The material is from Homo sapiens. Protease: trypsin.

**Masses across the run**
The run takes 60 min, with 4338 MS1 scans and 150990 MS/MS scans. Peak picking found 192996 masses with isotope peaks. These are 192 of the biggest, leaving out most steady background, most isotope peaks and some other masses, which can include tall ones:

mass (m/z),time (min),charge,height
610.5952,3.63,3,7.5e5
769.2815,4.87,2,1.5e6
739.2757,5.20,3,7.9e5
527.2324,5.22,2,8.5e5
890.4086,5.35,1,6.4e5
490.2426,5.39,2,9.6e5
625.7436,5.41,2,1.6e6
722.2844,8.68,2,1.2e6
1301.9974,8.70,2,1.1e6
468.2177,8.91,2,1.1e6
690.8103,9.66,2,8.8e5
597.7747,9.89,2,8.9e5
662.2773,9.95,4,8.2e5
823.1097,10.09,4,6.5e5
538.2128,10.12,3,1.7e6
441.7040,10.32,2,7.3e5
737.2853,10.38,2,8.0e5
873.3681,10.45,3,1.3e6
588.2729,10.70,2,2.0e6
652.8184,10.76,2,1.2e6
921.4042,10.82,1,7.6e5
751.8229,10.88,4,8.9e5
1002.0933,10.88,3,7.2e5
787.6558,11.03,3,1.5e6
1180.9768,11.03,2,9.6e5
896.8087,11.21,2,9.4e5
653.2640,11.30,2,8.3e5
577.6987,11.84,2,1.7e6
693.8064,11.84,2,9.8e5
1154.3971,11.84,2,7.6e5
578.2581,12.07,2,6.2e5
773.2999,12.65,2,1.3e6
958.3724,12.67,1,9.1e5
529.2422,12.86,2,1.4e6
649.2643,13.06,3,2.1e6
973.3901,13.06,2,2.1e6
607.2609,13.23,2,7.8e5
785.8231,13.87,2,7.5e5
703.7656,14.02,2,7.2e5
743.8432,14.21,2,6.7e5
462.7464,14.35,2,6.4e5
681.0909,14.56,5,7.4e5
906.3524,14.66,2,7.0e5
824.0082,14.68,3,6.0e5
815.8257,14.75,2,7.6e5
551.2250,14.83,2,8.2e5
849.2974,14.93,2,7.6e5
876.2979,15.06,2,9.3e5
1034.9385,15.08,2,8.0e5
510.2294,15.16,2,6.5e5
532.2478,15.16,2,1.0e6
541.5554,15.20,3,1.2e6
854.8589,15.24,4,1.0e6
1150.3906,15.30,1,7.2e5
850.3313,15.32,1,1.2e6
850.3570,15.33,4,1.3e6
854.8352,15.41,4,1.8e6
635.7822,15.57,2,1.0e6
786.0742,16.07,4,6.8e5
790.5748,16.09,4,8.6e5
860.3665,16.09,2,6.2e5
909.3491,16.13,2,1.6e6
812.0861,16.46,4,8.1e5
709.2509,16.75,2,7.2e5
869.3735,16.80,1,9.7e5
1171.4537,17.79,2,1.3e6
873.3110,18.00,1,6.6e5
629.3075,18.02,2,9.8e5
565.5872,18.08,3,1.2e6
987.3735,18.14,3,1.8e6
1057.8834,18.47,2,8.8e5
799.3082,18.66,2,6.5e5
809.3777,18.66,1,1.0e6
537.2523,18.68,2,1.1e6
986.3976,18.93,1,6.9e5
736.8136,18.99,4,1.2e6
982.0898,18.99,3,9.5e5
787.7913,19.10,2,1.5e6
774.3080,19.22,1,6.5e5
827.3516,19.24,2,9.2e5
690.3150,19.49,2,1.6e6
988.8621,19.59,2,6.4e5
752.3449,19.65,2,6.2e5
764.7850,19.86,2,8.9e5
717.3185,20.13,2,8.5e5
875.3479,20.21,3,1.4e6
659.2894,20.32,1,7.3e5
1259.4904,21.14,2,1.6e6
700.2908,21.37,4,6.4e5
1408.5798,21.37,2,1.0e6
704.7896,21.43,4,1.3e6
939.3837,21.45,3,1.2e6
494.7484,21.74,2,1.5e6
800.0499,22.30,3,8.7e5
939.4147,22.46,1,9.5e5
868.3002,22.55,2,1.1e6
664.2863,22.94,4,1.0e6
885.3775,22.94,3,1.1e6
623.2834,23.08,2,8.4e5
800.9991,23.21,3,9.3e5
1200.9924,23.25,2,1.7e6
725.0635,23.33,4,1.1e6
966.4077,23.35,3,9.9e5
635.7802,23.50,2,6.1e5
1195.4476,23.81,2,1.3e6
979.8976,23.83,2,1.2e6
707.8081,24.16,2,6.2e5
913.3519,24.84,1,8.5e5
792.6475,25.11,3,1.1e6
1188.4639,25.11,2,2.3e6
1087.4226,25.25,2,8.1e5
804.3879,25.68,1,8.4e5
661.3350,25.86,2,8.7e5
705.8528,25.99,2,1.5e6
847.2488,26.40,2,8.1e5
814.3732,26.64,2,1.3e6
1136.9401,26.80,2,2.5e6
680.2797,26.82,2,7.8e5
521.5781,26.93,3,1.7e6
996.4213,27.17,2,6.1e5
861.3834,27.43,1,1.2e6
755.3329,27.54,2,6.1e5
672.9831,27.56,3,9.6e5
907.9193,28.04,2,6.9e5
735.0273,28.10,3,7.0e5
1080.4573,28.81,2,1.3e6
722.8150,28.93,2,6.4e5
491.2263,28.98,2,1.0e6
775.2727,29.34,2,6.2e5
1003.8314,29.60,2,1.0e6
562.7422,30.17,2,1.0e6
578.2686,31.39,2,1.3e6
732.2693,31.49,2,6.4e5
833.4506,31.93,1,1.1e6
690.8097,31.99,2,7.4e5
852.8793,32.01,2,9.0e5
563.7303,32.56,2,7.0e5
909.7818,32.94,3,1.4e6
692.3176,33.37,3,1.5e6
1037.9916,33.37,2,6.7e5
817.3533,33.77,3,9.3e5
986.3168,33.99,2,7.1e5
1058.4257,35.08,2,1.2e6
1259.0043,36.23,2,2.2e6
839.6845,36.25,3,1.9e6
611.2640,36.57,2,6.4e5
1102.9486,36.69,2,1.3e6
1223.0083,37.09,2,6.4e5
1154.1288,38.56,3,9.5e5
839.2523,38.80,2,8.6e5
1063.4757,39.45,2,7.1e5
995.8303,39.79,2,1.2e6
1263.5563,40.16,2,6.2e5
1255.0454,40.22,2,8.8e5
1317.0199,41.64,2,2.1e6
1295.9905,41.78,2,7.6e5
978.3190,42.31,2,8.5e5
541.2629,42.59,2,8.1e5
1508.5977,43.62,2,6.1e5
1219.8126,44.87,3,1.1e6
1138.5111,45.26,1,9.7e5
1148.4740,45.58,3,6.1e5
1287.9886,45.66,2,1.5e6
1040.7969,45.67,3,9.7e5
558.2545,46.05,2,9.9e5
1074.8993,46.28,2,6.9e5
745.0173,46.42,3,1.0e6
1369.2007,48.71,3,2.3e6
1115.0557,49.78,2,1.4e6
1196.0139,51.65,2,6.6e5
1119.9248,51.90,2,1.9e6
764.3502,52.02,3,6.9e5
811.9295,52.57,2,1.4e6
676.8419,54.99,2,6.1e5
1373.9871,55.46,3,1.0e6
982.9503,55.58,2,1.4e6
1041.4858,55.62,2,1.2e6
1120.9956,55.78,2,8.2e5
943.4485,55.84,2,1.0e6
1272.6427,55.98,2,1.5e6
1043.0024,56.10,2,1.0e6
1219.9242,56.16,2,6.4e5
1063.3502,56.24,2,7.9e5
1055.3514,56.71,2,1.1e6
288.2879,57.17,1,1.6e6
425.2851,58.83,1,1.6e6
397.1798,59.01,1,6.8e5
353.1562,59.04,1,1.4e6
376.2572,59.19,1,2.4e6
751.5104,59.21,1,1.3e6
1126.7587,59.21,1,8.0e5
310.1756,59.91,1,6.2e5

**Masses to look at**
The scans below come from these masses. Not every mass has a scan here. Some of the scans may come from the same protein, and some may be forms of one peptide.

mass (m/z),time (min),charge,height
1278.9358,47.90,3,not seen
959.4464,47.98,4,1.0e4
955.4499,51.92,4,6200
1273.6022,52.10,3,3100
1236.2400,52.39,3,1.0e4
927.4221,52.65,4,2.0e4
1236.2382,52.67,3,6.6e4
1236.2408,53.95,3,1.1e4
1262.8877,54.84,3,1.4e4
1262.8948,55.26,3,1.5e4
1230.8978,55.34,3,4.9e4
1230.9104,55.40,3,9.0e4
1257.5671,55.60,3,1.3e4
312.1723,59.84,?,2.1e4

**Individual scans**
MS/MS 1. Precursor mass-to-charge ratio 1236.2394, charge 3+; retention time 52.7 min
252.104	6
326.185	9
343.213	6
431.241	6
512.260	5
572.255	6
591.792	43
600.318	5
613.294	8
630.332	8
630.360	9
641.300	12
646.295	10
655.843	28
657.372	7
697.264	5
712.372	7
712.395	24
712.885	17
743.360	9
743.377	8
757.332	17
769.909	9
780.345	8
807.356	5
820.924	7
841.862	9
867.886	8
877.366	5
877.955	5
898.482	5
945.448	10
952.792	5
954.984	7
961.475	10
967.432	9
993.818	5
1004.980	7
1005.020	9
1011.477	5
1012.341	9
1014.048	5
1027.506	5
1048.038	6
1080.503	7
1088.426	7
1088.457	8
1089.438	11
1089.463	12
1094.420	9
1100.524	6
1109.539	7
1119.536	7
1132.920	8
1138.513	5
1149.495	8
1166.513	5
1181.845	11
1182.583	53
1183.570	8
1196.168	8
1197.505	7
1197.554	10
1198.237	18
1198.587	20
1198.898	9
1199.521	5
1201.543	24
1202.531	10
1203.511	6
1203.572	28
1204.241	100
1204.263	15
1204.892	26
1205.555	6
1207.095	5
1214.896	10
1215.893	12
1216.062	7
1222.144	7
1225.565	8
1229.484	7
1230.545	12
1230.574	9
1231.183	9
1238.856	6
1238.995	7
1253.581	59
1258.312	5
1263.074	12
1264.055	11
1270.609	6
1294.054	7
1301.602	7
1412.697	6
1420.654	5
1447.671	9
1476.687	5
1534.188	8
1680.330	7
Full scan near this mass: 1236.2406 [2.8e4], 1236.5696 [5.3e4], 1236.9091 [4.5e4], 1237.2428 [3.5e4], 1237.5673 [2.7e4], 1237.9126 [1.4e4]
Peptide call: HNLFEDNM[Oxidation]ALPSESVS[Phospho]SLTDLKPPTGSNQASPAR, probability 30%; or HNLFEDNM[Oxidation]ALPSESVSS[Phospho]LTDLKPPTGSNQASPAR, probability 25%; or HNLFEDNM[Oxidation]ALPSES[Phospho]VSSLTDLKPPTGSNQASPAR, probability 20%; or HNLFEDNM[Oxidation]ALPSESVSSLT[Phospho]DLKPPTGSNQASPAR, probability 10%
Localization is not certain.
Annotation (best match): y3-NH3 326.185, y3 343.213, b4 512.260, y12++ 591.792, b5 641.300, y13++ 655.843, y14++ 712.395, y7 743.377, y15++ 769.909, b15-H2O++ 841.862, y19-H3PO4++ 954.984, y21-H3PO4++ 1048.038, b9 1088.457, y12 1182.583, b10 1201.543, p-H3PO4+++ 1203.572, p-NH3+++ 1230.574, y24++ 1253.581, b22++ 1263.074, y25-NH3++ 1301.602

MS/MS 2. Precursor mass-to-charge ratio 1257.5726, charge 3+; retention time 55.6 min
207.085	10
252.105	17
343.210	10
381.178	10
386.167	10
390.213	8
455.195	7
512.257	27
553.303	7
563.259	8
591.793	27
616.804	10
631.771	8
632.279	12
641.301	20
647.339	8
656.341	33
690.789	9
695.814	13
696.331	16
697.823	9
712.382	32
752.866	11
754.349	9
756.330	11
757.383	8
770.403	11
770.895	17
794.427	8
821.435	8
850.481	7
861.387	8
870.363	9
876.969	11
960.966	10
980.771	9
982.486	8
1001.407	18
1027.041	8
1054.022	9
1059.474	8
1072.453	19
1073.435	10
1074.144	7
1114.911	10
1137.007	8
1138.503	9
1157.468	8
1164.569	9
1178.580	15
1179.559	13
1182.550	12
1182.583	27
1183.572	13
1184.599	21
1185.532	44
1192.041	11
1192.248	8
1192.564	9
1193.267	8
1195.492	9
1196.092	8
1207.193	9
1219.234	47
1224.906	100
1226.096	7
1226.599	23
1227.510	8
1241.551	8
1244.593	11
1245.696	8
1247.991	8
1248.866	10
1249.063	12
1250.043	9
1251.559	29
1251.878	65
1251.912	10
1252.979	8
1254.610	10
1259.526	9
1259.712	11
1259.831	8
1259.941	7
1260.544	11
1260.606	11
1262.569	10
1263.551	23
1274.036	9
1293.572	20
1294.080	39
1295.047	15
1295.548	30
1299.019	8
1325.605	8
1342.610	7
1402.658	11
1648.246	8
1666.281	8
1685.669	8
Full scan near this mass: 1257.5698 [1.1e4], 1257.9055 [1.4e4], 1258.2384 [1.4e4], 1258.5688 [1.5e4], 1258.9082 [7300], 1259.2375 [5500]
Peptide call: HNLFEDNMALPSES[Phospho]VSS[Phospho]LTDLKPPTGSNQASPAR, probability 25%; or HNLFEDNMALPSES[Phospho]VS[Phospho]SLTDLKPPTGSNQASPAR, probability 20%; or HNLFEDNMALPSESVS[Phospho]S[Phospho]LTDLKPPTGSNQASPAR, probability 15%; or HNLFEDNMALPS[Phospho]ES[Phospho]VSSLTDLKPPTGSNQASPAR, probability 5%
Localization is not certain.
Annotation (best match): b2 252.105, y3 343.210, b4 512.257, y12++ 591.793, b5 641.301, y14++ 712.382, b6 756.330, b7 870.363, y17++ 876.969, b8 1001.407, b9 1072.453, y21++ 1137.007, y12-H2O 1164.569, y12 1182.583, b10 1185.532, p-H3PO4+++ 1224.906, y24-H3PO4++ 1244.593, p-H2O+++ 1251.559, p-NH3+++ 1251.878, y24++ 1293.572, y24++ 13C 1294.080, b22++ 1295.047, b22++ 13C 1295.548

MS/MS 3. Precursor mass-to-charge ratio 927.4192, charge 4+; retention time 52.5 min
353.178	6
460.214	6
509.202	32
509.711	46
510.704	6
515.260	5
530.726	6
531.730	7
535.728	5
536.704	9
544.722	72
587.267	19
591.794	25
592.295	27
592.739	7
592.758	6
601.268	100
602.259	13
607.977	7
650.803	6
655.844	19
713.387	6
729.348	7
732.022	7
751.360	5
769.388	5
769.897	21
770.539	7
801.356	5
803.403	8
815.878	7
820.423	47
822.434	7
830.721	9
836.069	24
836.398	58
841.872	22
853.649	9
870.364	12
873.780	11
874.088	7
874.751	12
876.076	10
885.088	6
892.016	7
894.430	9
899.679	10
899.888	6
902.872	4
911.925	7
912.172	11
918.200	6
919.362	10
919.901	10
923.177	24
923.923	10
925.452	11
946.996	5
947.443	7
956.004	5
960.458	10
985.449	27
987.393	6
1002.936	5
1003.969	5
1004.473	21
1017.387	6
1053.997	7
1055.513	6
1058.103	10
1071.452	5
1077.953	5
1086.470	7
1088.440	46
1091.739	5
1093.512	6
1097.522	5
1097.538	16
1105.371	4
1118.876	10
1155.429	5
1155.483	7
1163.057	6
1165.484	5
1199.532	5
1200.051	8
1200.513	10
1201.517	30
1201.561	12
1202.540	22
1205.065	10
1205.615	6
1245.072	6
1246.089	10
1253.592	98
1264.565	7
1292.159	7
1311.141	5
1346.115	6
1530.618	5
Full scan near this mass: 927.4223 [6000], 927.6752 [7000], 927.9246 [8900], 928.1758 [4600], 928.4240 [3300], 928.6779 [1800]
Peptide call: HNLFEDNM[Oxidation]ALPSES[Phospho]VSSLTDLKPPTGSNQASPAR, probability 35%; or HNLFEDNM[Oxidation]ALPSESVSS[Phospho]LTDLKPPTGSNQASPAR, probability 25%; or HNLFEDNM[Oxidation]ALPSESVS[Phospho]SLTDLKPPTGSNQASPAR, probability 20%; or HNLFEDNM[Oxidation]ALPS[Phospho]ESVSSLTDLKPPTGSNQASPAR, probability 10%
Localization is not certain.
Annotation (best match): internal PPTG 353.178, b8++ 509.202, b9-H2O++ 535.728, b9++ 544.722, y12++ 591.794, y12++ 13C 592.295, b10-NH3++ 592.758, b10++ 601.268, y13++ 655.844, y15++ 769.897, y16++ 820.423, y24+++ 836.069, y24+++ 13C 836.398, b15-H3PO4++ 841.872, b7 870.364, p-NH3++++ 923.177, b18-H3PO4++ 985.449, b9 1088.440, b10 1201.517, y23++ 1205.065, y24-NH3++ 1245.072, y24++ 1253.592, b24-H3PO4++ 1311.141

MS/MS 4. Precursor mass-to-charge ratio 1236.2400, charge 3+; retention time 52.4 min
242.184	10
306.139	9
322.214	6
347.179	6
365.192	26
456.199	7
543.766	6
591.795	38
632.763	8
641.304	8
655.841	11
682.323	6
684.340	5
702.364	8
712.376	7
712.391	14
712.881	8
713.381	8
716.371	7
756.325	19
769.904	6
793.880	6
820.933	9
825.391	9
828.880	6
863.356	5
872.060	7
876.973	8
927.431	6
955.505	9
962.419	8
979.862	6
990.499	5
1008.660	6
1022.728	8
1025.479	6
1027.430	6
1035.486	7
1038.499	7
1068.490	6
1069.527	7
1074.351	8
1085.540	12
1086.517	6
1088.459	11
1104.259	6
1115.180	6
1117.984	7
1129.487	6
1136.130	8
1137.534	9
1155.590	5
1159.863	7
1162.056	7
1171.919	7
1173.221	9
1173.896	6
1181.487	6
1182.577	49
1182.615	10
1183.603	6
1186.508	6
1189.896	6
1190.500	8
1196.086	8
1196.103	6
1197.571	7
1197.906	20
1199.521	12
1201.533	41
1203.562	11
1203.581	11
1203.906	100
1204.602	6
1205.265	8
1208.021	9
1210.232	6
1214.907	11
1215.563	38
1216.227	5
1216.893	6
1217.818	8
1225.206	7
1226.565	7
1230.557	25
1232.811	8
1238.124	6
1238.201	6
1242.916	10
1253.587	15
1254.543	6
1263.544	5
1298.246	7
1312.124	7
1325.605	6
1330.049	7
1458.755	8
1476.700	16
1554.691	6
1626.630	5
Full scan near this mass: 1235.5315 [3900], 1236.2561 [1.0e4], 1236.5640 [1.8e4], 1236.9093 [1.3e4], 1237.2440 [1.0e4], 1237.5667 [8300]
Peptide call: HNLFEDNM[Oxidation]ALPSES[Phospho]VSSLTDLKPPTGSNQASPAR, probability 30%; or HNLFEDNM[Oxidation]ALPS[Phospho]ESVSSLTDLKPPTGSNQASPAR, probability 20%; or HNLFEDNM[Oxidation]ALPSESVS[Phospho]SLTDLKPPTGSNQASPAR, probability 20%; or HNLFEDNM[Oxidation]ALPSESVSS[Phospho]LTDLKPPTGSNQASPAR, probability 15%
Localization is not certain.
Annotation (best match): b3-H2O 347.179, b3 365.192, y12++ 591.795, b5 641.304, y13++ 655.841, y14++ 712.391, b6 756.325, y15++ 769.904, y17++ 876.973, y11-NH3 1068.490, y11 1085.540, b9 1088.459, b10-CH4SO 1137.534, y12 1182.577, b21-NH3++ 1190.500, y23-H2O++ 1196.086, b10 1201.533, p-H3PO4+++ 1203.581, y24-H3PO4++ 1204.602, p-CH4SO+++ 1214.907, p-NH3+++ 1230.557, y24++ 1253.587, b22-NH3++ 1254.543

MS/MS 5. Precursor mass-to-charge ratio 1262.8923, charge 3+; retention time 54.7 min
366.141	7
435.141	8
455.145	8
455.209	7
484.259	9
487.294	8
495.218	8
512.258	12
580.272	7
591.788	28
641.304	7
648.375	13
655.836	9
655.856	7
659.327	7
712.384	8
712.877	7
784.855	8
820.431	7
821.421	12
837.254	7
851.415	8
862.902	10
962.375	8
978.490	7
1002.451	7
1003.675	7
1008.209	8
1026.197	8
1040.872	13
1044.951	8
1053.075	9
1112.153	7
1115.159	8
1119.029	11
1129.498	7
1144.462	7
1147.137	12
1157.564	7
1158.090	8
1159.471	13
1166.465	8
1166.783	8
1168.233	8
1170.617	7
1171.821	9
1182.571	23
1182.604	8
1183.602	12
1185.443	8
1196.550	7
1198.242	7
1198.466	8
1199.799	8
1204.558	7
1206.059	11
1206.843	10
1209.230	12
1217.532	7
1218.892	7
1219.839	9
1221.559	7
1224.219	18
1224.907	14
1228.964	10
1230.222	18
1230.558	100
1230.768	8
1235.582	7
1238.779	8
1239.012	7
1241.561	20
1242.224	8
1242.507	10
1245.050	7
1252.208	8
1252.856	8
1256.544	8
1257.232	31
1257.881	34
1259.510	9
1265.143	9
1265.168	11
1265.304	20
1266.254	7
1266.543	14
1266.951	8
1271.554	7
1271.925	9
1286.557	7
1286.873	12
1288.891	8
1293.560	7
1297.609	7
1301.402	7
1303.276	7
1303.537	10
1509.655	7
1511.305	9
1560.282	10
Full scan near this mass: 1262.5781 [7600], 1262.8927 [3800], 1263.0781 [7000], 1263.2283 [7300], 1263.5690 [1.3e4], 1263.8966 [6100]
Peptide call: HNLFEDNM[Oxidation]ALPS[Phospho]ESVS[Phospho]SLTDLKPPTGSNQASPAR, probability 10%; or HNLFEDNM[Oxidation]ALPS[Phospho]ES[Phospho]VSSLTDLKPPTGSNQASPAR, probability 10%; or HNLFEDNM[Oxidation]ALPS[Phospho]ESVSS[Phospho]LTDLKPPTGSNQASPAR, probability 10%; or HNLFEDNM[Oxidation]ALPSES[Phospho]VS[Phospho]SLTDLKPPTGSNQASPAR, probability 5%
Localization is not certain.
Annotation (best match): y5-NH3 484.259, b4 512.258, y12++ 591.788, b5 641.304, y13++ 655.836, y14++ 712.384, y16++ 820.431, y12 1182.571, p-H3PO4+++ 1230.222, b21++ 1239.012, p-CH4SO+++ 1241.561, y23++ 1245.050, p-NH3+++ 1257.232, y24++ 1293.560

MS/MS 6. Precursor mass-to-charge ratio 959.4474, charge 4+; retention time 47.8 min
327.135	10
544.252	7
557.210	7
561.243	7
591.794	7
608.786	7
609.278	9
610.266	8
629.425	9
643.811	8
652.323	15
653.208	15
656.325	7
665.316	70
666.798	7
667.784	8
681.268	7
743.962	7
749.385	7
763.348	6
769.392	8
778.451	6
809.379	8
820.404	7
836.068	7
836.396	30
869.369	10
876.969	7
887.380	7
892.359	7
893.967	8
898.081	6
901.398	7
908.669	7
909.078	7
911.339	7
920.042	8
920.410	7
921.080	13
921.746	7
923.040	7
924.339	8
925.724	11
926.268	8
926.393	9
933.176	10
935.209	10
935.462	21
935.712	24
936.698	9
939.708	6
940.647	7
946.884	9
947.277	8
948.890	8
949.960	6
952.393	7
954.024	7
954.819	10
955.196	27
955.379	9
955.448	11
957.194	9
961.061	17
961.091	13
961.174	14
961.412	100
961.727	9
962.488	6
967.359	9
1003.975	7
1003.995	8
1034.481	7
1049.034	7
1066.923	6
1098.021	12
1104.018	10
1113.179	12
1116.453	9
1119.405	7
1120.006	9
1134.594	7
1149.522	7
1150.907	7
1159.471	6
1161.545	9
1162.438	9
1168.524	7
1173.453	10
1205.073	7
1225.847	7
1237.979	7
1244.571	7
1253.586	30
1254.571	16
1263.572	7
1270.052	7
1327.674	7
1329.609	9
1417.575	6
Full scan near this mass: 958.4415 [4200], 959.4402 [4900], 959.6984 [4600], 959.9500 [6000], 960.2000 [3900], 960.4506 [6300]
Peptide call: KHNLFEDNM[Oxidation]ALPSESVSSLTDLKPPTGSNQAS[Phospho]PAR, probability 40%; or KHNLFEDNM[Oxidation]ALPSESVSS[Phospho]LTDLKPPTGSNQASPAR, probability 5%; or KHNLFEDNM[Oxidation]ALPSESVS[Phospho]SLTDLKPPTGSNQASPAR, probability 5%
Localization is not certain.
Annotation (best match): b10++ 608.786, b11++ 665.316, b6 769.392, y24+++ 836.068, y8-H2O 892.359, p-NH3++++ 955.196, p-NH3++++ 13C 955.448, y19++ 1003.975, y22++ 1161.545, y23++ 1205.073, y24-H2O++ 1244.571, y24++ 1253.586, b11 1329.609

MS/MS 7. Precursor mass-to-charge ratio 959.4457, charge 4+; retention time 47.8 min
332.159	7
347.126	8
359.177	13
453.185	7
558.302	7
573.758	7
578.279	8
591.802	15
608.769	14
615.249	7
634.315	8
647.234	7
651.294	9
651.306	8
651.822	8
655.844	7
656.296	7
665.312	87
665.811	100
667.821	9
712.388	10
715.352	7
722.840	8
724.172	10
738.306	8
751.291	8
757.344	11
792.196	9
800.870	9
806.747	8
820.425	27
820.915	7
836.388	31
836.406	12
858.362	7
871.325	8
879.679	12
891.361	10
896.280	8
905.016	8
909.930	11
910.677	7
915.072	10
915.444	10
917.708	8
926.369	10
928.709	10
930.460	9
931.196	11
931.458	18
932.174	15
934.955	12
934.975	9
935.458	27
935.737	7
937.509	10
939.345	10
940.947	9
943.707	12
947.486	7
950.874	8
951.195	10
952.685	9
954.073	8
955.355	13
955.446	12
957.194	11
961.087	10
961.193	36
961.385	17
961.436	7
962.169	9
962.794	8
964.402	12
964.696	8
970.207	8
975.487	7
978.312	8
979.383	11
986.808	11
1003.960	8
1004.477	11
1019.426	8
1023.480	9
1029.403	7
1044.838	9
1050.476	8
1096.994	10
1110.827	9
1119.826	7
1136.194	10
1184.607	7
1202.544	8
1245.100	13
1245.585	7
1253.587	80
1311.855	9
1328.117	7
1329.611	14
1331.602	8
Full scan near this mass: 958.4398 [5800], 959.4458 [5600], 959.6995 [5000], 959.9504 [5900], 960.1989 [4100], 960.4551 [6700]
Peptide call: KHNLFEDNM[Oxidation]ALPSESVS[Phospho]SLTDLKPPTGSNQASPAR, probability 20%; or KHNLFEDNM[Oxidation]ALPSESVSS[Phospho]LTDLKPPTGSNQASPAR, probability 15%; or KHNLFEDNM[Oxidation]ALPSES[Phospho]VSSLTDLKPPTGSNQASPAR, probability 15%; or KHNLFEDNM[Oxidation]ALPSESVSSLTDLKPPTGSNQAS[Phospho]PAR, probability 10%
Localization is not certain.
Annotation (best match): internal M[Oxidation]AL 332.159, y12++ 591.802, b10++ 608.769, y13++ 655.844, b11-H2O++ 656.296, b11++ 665.312, b11++ 13C 665.811, y14++ 712.388, b13++ 757.344, y16++ 820.425, p-H3PO4++++ 934.955, y19++ 1003.960, y24-NH3++ 1245.100, y24++ 1253.587, b11 1329.611

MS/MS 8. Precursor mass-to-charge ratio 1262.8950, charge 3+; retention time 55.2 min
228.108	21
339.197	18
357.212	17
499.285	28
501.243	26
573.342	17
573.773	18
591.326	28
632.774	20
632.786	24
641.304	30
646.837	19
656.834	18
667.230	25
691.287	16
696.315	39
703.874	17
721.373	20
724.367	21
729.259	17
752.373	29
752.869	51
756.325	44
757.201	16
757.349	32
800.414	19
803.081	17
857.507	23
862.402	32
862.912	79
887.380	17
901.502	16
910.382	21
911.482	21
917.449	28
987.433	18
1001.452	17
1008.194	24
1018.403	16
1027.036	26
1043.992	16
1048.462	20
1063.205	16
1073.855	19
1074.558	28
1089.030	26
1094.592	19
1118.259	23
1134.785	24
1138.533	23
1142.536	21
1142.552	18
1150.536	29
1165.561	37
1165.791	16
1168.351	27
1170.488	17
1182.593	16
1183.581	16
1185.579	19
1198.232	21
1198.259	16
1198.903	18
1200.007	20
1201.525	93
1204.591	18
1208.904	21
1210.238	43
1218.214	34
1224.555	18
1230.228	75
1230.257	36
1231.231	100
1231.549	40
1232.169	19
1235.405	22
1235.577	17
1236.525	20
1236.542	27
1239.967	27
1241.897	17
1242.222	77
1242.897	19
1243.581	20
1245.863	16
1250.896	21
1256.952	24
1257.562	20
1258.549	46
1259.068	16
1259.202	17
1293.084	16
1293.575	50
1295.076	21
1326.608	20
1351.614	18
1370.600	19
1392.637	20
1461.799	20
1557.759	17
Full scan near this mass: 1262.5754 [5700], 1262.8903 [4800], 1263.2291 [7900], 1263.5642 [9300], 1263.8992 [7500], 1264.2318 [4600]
Peptide call: HNLFEDNM[Oxidation]ALPSES[Phospho]VSS[Phospho]LTDLKPPTGSNQASPAR, probability 10%; or HNLFEDNM[Oxidation]ALPSES[Phospho]VSSLTDLKPPTGSNQAS[Phospho]PAR, probability 5%; or HNLFEDNM[Oxidation]ALPS[Phospho]ESVSS[Phospho]LTDLKPPTGSNQASPAR, probability 5%; or HNLFEDNM[Oxidation]ALPS[Phospho]ESVSSLTDLKPPTGSNQAS[Phospho]PAR, probability 5%
Localization is not certain.
Annotation (best match): b5 641.304, y13-H2O++ 646.837, y14-NH3++ 703.874, b6 756.325, y18-H3PO4++ 911.482, y12-NH3 1165.561, y12 1182.593, b10 1201.525, p-H3PO4+++ 1230.228, y23-NH3++ 1236.542, y24++ 1293.575

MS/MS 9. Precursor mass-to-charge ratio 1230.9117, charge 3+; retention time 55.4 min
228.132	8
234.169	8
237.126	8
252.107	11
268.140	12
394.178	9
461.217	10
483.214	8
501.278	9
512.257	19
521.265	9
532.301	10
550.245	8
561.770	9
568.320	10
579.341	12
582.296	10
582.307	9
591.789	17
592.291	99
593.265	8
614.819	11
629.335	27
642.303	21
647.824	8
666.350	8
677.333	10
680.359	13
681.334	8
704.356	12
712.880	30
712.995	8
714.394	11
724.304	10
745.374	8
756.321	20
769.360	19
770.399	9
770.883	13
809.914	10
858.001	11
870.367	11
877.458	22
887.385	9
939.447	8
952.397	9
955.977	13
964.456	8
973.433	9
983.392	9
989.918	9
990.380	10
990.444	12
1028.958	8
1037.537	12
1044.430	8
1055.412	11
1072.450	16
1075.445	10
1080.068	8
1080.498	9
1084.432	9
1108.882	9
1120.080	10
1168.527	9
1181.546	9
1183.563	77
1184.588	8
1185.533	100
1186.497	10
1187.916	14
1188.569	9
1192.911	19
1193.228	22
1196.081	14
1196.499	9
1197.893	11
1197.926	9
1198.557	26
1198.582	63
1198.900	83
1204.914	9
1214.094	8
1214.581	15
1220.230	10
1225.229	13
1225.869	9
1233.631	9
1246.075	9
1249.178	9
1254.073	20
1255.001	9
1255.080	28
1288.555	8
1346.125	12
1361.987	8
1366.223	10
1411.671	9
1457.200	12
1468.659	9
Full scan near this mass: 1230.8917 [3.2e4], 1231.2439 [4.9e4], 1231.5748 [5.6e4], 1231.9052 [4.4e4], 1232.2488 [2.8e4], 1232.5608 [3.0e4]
Peptide call: HNLFEDNMALPS[Phospho]ESVSSLTDLKPPTGSNQASPAR, probability 30%; or HNLFEDNMALPSES[Phospho]VSSLTDLKPPTGSNQASPAR, probability 25%; or HNLFEDNMALPSESVS[Phospho]SLTDLKPPTGSNQASPAR, probability 15%; or HNLFEDNMALPSESVSS[Phospho]LTDLKPPTGSNQASPAR, probability 15%
Localization is not certain.
Annotation (best match): b2 252.107, y5 501.278, b4 512.257, y12++ 591.789, b10++ 593.265, y6 629.335, b6 756.321, b7 870.367, b8-H2O 983.392, b9-NH3 1055.412, b9 1072.450, b10-NH3 1168.527, b10 1185.533, y23-H2O++ 1196.081, p-NH3+++ 1225.229, b22-H2O++ 1246.075, b22++ 1255.080

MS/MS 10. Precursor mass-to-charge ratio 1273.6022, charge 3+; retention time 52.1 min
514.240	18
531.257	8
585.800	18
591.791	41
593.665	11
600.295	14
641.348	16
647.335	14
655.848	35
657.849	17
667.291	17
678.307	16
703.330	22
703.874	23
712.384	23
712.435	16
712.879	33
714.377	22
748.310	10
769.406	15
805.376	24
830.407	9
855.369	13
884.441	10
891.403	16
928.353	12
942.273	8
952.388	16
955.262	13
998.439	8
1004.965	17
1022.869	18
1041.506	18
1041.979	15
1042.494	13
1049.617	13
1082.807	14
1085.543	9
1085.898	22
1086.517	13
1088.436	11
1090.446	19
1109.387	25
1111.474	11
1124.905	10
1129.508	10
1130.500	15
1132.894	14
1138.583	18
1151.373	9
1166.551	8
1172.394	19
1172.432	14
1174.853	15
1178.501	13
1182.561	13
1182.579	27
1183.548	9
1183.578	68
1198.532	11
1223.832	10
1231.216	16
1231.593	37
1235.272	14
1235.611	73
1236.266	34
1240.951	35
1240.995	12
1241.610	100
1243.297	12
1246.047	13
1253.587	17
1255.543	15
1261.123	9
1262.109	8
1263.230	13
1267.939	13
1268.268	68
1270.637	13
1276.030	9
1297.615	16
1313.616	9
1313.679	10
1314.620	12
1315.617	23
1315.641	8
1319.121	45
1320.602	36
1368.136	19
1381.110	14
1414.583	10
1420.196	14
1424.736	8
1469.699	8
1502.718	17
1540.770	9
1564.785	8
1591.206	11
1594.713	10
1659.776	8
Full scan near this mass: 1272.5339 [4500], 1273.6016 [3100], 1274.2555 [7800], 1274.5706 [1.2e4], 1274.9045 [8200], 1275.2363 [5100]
Peptide call: KHNLFEDNMALPSESVS[Phospho]SLTDLKPPTGSNQASPAR, probability 25%; or KHNLFEDNMALPSESVSS[Phospho]LTDLKPPTGSNQASPAR, probability 25%; or KHNLFEDNMALPSES[Phospho]VSSLTDLKPPTGSNQASPAR, probability 20%; or KHNLFEDNMALPS[Phospho]ESVSSLTDLKPPTGSNQASPAR, probability 15%
Localization is not certain.
Annotation (best match): y12++ 591.791, y13-NH3++ 647.335, y13++ 655.848, y14-NH3++ 703.874, y14++ 712.384, y14++ 13C 712.879, b6 769.406, b14-NH3++ 805.376, y8 830.407, b7 884.441, b19-H3PO4++ 1041.506, y11 1085.543, b9 1129.508, y12 1182.579, b21++ 1198.532, p-H3PO4+++ 1240.951, b22-H2O++ 1246.047, y24++ 1253.587, p-NH3+++ 1267.939, b11 1313.616, b11 13C 1314.620, b23++ 1319.121, b30++ 1659.776

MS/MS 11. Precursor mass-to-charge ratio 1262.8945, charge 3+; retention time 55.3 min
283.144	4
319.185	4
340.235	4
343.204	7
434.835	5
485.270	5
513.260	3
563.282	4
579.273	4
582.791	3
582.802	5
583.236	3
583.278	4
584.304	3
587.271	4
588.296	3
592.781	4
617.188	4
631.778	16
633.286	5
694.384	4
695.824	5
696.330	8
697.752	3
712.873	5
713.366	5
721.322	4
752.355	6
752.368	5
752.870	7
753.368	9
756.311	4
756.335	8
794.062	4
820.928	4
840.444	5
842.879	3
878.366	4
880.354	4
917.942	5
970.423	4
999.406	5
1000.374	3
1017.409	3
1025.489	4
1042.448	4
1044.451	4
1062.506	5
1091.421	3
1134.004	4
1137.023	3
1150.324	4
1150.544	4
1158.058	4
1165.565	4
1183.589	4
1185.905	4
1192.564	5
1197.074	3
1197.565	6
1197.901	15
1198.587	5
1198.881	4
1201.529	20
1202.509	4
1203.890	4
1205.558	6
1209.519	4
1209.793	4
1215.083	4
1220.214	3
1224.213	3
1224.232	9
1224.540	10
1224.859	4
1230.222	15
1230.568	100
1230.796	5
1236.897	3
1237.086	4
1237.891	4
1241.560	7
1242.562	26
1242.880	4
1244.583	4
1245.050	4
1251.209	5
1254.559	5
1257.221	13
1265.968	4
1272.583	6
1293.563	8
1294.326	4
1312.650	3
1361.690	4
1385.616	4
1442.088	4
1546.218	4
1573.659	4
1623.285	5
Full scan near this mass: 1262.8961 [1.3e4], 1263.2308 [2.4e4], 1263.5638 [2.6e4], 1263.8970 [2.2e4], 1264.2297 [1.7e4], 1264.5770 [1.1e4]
Peptide call: HNLFEDNM[Oxidation]ALPSES[Phospho]VSSLTDLKPPTGSNQAS[Phospho]PAR, probability 25%; or HNLFEDNM[Oxidation]ALPSESVS[Phospho]SLTDLKPPTGSNQAS[Phospho]PAR, probability 20%; or HNLFEDNM[Oxidation]ALPSESVSS[Phospho]LTDLKPPTGSNQAS[Phospho]PAR, probability 20%; or HNLFEDNM[Oxidation]ALPSESVSSLT[Phospho]DLKPPTGSNQAS[Phospho]PAR, probability 5%
Localization is not certain.
Annotation (best match): y3 343.204, y12-H3PO4++ 582.791, y12++ 631.778, y13++ 695.824, y13++ 13C 696.330, y14++ 752.368, y14++ 13C 752.870, y14++ 13C2 753.368, b6 756.335, b8-H2O 999.406, b8-NH3 1000.374, b8 1017.409, y21++ 1137.023, b10 1201.529, p-H3PO4+++ 1230.222, p-CH4SO+++ 1241.560, y24-H3PO4++ 1244.583, y23++ 1245.050, b22-NH3++ 1254.559, p-NH3+++ 1257.221, y24++ 1293.563, b12 1385.616

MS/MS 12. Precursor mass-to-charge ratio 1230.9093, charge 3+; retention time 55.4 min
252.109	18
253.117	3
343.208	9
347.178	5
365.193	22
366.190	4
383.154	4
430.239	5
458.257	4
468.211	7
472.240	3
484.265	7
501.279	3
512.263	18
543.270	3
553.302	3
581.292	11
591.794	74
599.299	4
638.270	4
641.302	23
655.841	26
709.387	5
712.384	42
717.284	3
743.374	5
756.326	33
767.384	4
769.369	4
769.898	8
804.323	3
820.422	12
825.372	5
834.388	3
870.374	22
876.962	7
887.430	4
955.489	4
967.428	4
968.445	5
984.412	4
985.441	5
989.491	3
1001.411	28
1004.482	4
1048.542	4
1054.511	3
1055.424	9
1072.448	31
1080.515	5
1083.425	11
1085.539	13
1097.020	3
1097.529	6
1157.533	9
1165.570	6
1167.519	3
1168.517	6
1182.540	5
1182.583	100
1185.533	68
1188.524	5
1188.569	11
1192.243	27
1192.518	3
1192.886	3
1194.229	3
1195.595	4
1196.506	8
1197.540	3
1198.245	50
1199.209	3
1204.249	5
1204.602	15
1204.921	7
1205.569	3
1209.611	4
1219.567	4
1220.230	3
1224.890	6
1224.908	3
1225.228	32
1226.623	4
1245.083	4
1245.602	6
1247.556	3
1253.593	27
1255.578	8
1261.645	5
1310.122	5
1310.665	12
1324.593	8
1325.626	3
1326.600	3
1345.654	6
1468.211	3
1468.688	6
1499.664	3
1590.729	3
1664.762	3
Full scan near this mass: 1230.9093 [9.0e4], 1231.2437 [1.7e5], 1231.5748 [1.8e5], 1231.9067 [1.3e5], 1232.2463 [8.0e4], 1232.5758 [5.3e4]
Peptide call: HNLFEDNMALPSES[Phospho]VSSLTDLKPPTGSNQASPAR, probability 45%; or HNLFEDNMALPSESVS[Phospho]SLTDLKPPTGSNQASPAR, probability 25%; or HNLFEDNMALPSESVSS[Phospho]LTDLKPPTGSNQASPAR, probability 20%; or HNLFEDNMALPS[Phospho]ESVSSLTDLKPPTGSNQASPAR, probability 10%
Localization is not certain.
Annotation (best match): b2 252.109, y3 343.208, b3-H2O 347.178, b3 365.193, y4 430.239, internal TDLK 458.257, a4 484.265, y5 501.279, b4 512.263, y11++ 543.270, y12++ 591.794, b5 641.302, y13++ 655.841, y14++ 712.384, y7 743.374, b6 756.326, y15++ 769.898, y16++ 820.422, b7 870.374, y17++ 876.962, y9 887.430, y19-NH3++ 955.489, b8 1001.411, b9-NH3 1055.424, b9 1072.448, y11 1085.539, y21++ 1097.020, y21++ 13C 1097.529, a10 1157.533, b10-H2O 1167.519, b10-NH3 1168.517, y12 1182.583, b10 1185.533, p-H3PO4+++ 1198.245, y24-H3PO4++ 1204.602, p-H2O+++ 1224.908, p-NH3+++ 1225.228, y24-NH3++ 1245.083, y24++ 1253.593, y25++ 1310.122, y13 1310.665, y26++ 1345.654

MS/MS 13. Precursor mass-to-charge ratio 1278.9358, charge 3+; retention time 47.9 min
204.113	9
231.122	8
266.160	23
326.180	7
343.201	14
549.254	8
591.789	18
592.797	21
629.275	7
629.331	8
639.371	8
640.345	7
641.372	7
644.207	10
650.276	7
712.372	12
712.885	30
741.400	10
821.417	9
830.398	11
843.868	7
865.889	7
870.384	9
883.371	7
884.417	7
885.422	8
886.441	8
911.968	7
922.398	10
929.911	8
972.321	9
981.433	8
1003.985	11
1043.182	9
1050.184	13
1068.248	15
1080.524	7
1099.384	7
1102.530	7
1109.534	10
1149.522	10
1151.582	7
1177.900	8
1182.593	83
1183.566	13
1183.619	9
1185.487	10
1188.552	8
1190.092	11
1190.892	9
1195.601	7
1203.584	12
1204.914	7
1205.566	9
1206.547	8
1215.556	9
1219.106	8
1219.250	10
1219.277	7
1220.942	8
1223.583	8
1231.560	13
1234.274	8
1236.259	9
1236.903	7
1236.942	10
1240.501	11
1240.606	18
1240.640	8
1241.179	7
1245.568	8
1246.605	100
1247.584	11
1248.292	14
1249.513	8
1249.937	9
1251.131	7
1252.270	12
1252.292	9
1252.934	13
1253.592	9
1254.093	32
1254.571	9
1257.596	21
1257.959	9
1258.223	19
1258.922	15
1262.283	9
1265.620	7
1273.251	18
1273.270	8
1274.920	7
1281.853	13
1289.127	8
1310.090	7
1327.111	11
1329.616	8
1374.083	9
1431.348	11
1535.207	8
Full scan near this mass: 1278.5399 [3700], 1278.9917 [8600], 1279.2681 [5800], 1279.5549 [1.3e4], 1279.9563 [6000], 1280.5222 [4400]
Peptide call: KHNLFEDNM[Oxidation]ALPSESVSS[Phospho]LTDLKPPTGSNQASPAR, probability 25%; or KHNLFEDNM[Oxidation]ALPSESVS[Phospho]SLTDLKPPTGSNQASPAR, probability 20%; or KHNLFEDNM[Oxidation]ALPSES[Phospho]VSSLTDLKPPTGSNQASPAR, probability 15%; or KHNLFEDNM[Oxidation]ALPS[Phospho]ESVSSLTDLKPPTGSNQASPAR, probability 15%
Localization is not certain.
Annotation (best match): b2 266.160, y3-NH3 326.180, y3 343.201, y12++ 591.789, y6 629.331, b5 640.345, y14++ 712.372, y8 830.398, y9-NH3 870.384, b7 884.417, b7 13C 885.422, b8-NH3 981.433, y19++ 1003.985, y12 1182.593, b21++ 1206.547, y24++ 1253.592, b22-NH3++ 1254.571, p-CH4SO+++ 1257.596, b11-CH4SO 1265.620, p-NH3+++ 1273.270, b23++ 1327.111, b11 1329.616

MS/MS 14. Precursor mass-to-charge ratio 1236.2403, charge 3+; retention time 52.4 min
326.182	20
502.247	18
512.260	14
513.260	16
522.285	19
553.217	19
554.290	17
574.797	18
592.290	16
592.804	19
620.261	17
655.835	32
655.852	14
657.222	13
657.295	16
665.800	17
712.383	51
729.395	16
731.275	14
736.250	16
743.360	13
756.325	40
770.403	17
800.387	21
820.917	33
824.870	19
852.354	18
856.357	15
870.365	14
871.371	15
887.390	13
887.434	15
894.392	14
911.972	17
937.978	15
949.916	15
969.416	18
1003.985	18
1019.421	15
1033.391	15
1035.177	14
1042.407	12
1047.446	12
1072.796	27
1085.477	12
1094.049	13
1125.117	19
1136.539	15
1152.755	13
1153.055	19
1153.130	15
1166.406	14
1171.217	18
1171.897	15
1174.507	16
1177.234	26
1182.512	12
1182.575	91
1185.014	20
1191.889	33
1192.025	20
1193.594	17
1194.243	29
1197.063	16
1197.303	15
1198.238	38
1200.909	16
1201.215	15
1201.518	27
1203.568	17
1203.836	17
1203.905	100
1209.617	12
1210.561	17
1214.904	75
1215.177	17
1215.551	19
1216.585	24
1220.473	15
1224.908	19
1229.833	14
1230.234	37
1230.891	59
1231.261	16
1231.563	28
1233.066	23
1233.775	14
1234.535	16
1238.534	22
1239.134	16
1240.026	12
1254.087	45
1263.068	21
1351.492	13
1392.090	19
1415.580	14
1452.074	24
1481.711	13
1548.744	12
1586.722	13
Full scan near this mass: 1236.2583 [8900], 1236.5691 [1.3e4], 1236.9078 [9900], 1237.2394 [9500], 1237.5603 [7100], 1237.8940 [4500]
Peptide call: HNLFEDNM[Oxidation]ALPS[Phospho]ESVSSLTDLKPPTGSNQASPAR, probability 20%; or HNLFEDNM[Oxidation]ALPSESVSS[Phospho]LTDLKPPTGSNQASPAR, probability 10%; or HNLFEDNM[Oxidation]ALPSES[Phospho]VSSLTDLKPPTGSNQASPAR, probability 10%; or HNLFEDNM[Oxidation]ALPSESVS[Phospho]SLTDLKPPTGSNQASPAR, probability 10%
Localization is not certain.
Annotation (best match): y3-NH3 326.182, b4 512.260, y13++ 655.852, y14++ 712.383, b6 756.325, b7-H2O 852.354, b7 870.365, b7 13C 871.371, y9 887.434, y18-NH3++ 911.972, y12 1182.575, b10 1201.518, p-H3PO4+++ 1203.568, p-CH4SO+++ 1214.904, p-H2O+++ 1230.234, b22++ 1263.068

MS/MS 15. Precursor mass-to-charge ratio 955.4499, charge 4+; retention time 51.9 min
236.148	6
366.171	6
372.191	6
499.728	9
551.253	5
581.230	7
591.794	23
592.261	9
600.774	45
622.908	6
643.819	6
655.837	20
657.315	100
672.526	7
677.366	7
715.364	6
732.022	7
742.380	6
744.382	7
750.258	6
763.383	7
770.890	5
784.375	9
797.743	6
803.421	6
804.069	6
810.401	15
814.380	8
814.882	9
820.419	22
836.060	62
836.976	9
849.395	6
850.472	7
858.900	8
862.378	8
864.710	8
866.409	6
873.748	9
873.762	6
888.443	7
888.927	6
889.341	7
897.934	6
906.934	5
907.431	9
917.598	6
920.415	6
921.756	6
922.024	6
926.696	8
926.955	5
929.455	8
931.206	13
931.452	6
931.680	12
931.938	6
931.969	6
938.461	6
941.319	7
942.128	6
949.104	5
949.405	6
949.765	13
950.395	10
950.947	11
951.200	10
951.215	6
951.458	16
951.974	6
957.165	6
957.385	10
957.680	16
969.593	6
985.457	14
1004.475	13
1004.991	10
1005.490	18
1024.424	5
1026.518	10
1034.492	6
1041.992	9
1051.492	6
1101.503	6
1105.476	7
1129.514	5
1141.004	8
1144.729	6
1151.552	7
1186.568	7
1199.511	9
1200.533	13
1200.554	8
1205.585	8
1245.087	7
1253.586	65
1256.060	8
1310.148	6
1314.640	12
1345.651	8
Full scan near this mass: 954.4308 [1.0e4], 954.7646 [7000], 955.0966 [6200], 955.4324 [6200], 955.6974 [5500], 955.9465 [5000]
Peptide call: KHNLFEDNMALPSESVS[Phospho]SLTDLKPPTGSNQASPAR, probability 30%; or KHNLFEDNMALPSESVSS[Phospho]LTDLKPPTGSNQASPAR, probability 25%; or KHNLFEDNMALPSES[Phospho]VSSLTDLKPPTGSNQASPAR, probability 25%; or KHNLFEDNMALPS[Phospho]ESVSSLTDLKPPTGSNQASPAR, probability 5%
Localization is not certain.
Annotation (best match): y7++ 372.191, y12++ 591.794, b10-NH3++ 592.261, b10++ 600.774, y13++ 655.837, b11++ 657.315, y16++ 820.419, y24+++ 836.060, b7-H2O 866.409, y25+++ 873.762, b16-H2O++ 897.934, b16++ 906.934, b16++ 13C 907.431, p-H2O++++ 950.947, p-NH3++++ 951.200, p-NH3++++ 13C 951.458, a9 1101.503, b9 1129.514, b20++ 1141.004, b10 1200.554, y24-NH3++ 1245.087, y24++ 1253.586, y25++ 1310.148, y26++ 1345.651

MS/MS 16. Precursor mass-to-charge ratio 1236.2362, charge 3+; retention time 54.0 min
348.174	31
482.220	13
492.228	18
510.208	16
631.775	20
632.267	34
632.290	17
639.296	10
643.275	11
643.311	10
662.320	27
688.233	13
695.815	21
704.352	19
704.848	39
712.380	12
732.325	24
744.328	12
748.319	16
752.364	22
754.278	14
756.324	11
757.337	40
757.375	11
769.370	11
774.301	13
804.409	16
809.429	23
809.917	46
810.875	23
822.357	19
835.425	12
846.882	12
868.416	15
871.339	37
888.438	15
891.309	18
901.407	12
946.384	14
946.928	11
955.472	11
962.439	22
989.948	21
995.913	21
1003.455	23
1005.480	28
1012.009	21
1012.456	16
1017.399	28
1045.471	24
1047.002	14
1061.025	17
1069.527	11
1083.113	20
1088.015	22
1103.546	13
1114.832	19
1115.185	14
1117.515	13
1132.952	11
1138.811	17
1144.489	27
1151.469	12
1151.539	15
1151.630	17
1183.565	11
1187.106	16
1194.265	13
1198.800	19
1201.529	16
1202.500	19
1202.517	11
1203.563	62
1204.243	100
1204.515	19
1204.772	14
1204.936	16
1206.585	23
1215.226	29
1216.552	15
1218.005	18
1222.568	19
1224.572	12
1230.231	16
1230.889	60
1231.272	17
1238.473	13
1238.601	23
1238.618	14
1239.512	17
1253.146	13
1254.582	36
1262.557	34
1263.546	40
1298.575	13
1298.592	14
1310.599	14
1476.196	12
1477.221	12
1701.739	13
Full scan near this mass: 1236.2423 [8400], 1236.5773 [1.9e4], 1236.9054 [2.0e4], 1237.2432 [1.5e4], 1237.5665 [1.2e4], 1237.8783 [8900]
Peptide call: HNLFEDNM[Oxidation]ALPSESVSSLTDLKPPTGSNQAS[Phospho]PAR, probability 50%; or HNLFEDNM[Oxidation]ALPSESVSSLTDLKPPTGS[Phospho]NQASPAR, probability 5%
Localization is not certain.
Annotation (best match): y4 510.208, y12++ 631.775, y13++ 695.815, y14++ 752.364, b6 756.324, b8 1017.399, y21-H2O++ 1088.015, y31+++ 1114.832, b10 1201.529, p-H3PO4+++ 1203.563, p-H2O+++ 1230.231, y12 1262.557, b11 1298.575, y28++ 1476.196

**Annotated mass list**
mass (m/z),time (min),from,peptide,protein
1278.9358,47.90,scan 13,KHNLFEDNM[Oxidation]ALPSESVSS[Phospho]LTDLKPPTGSNQASPAR (only a guess),"NIBAN1, if the peptide is right"
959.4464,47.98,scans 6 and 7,KHNLFEDNM[Oxidation]ALPSESVSSLTDLKPPTGSNQAS[Phospho]PAR (only a guess),"NIBAN1, if the peptide is right"
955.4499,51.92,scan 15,KHNLFEDNMALPSESVS[Phospho]SLTDLKPPTGSNQASPAR (site uncertain),NIBAN1
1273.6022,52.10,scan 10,KHNLFEDNMALPSESVS[Phospho]SLTDLKPPTGSNQASPAR (site uncertain),NIBAN1
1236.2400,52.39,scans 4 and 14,HNLFEDNM[Oxidation]ALPSES[Phospho]VSSLTDLKPPTGSNQASPAR (site uncertain),NIBAN1
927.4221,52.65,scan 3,HNLFEDNM[Oxidation]ALPSES[Phospho]VSSLTDLKPPTGSNQASPAR (site uncertain),NIBAN1
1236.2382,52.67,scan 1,HNLFEDNM[Oxidation]ALPSESVS[Phospho]SLTDLKPPTGSNQASPAR (site uncertain),NIBAN1
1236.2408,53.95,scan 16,HNLFEDNM[Oxidation]ALPSESVSSLTDLKPPTGSNQAS[Phospho]PAR (only a guess),"NIBAN1, if the peptide is right"
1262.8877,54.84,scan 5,HNLFEDNM[Oxidation]ALPS[Phospho]ESVS[Phospho]SLTDLKPPTGSNQASPAR (only a guess),"NIBAN1, if the peptide is right"
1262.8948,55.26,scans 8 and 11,HNLFEDNM[Oxidation]ALPSES[Phospho]VSSLTDLKPPTGSNQAS[Phospho]PAR (only a guess),"NIBAN1, if the peptide is right"
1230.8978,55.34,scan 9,HNLFEDNMALPS[Phospho]ESVSSLTDLKPPTGSNQASPAR (only a guess),"NIBAN1, if the peptide is right"
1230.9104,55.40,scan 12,HNLFEDNMALPSES[Phospho]VSSLTDLKPPTGSNQASPAR (site uncertain),NIBAN1
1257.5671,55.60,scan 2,HNLFEDNMALPSES[Phospho]VSS[Phospho]LTDLKPPTGSNQASPAR (only a guess),"NIBAN1, if the peptide is right"
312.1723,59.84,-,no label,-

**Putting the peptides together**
- Scans 1, 3, 4, 10, 12 and 15: 2 peptides of Protein Niban 1 (NIBAN1, Q9BZQ8). These scans cover residues 565-599 of its 928 residues. Scans 2, 5, 6, 7, 8, 9, 11, 13, 14 and 16 may belong here too.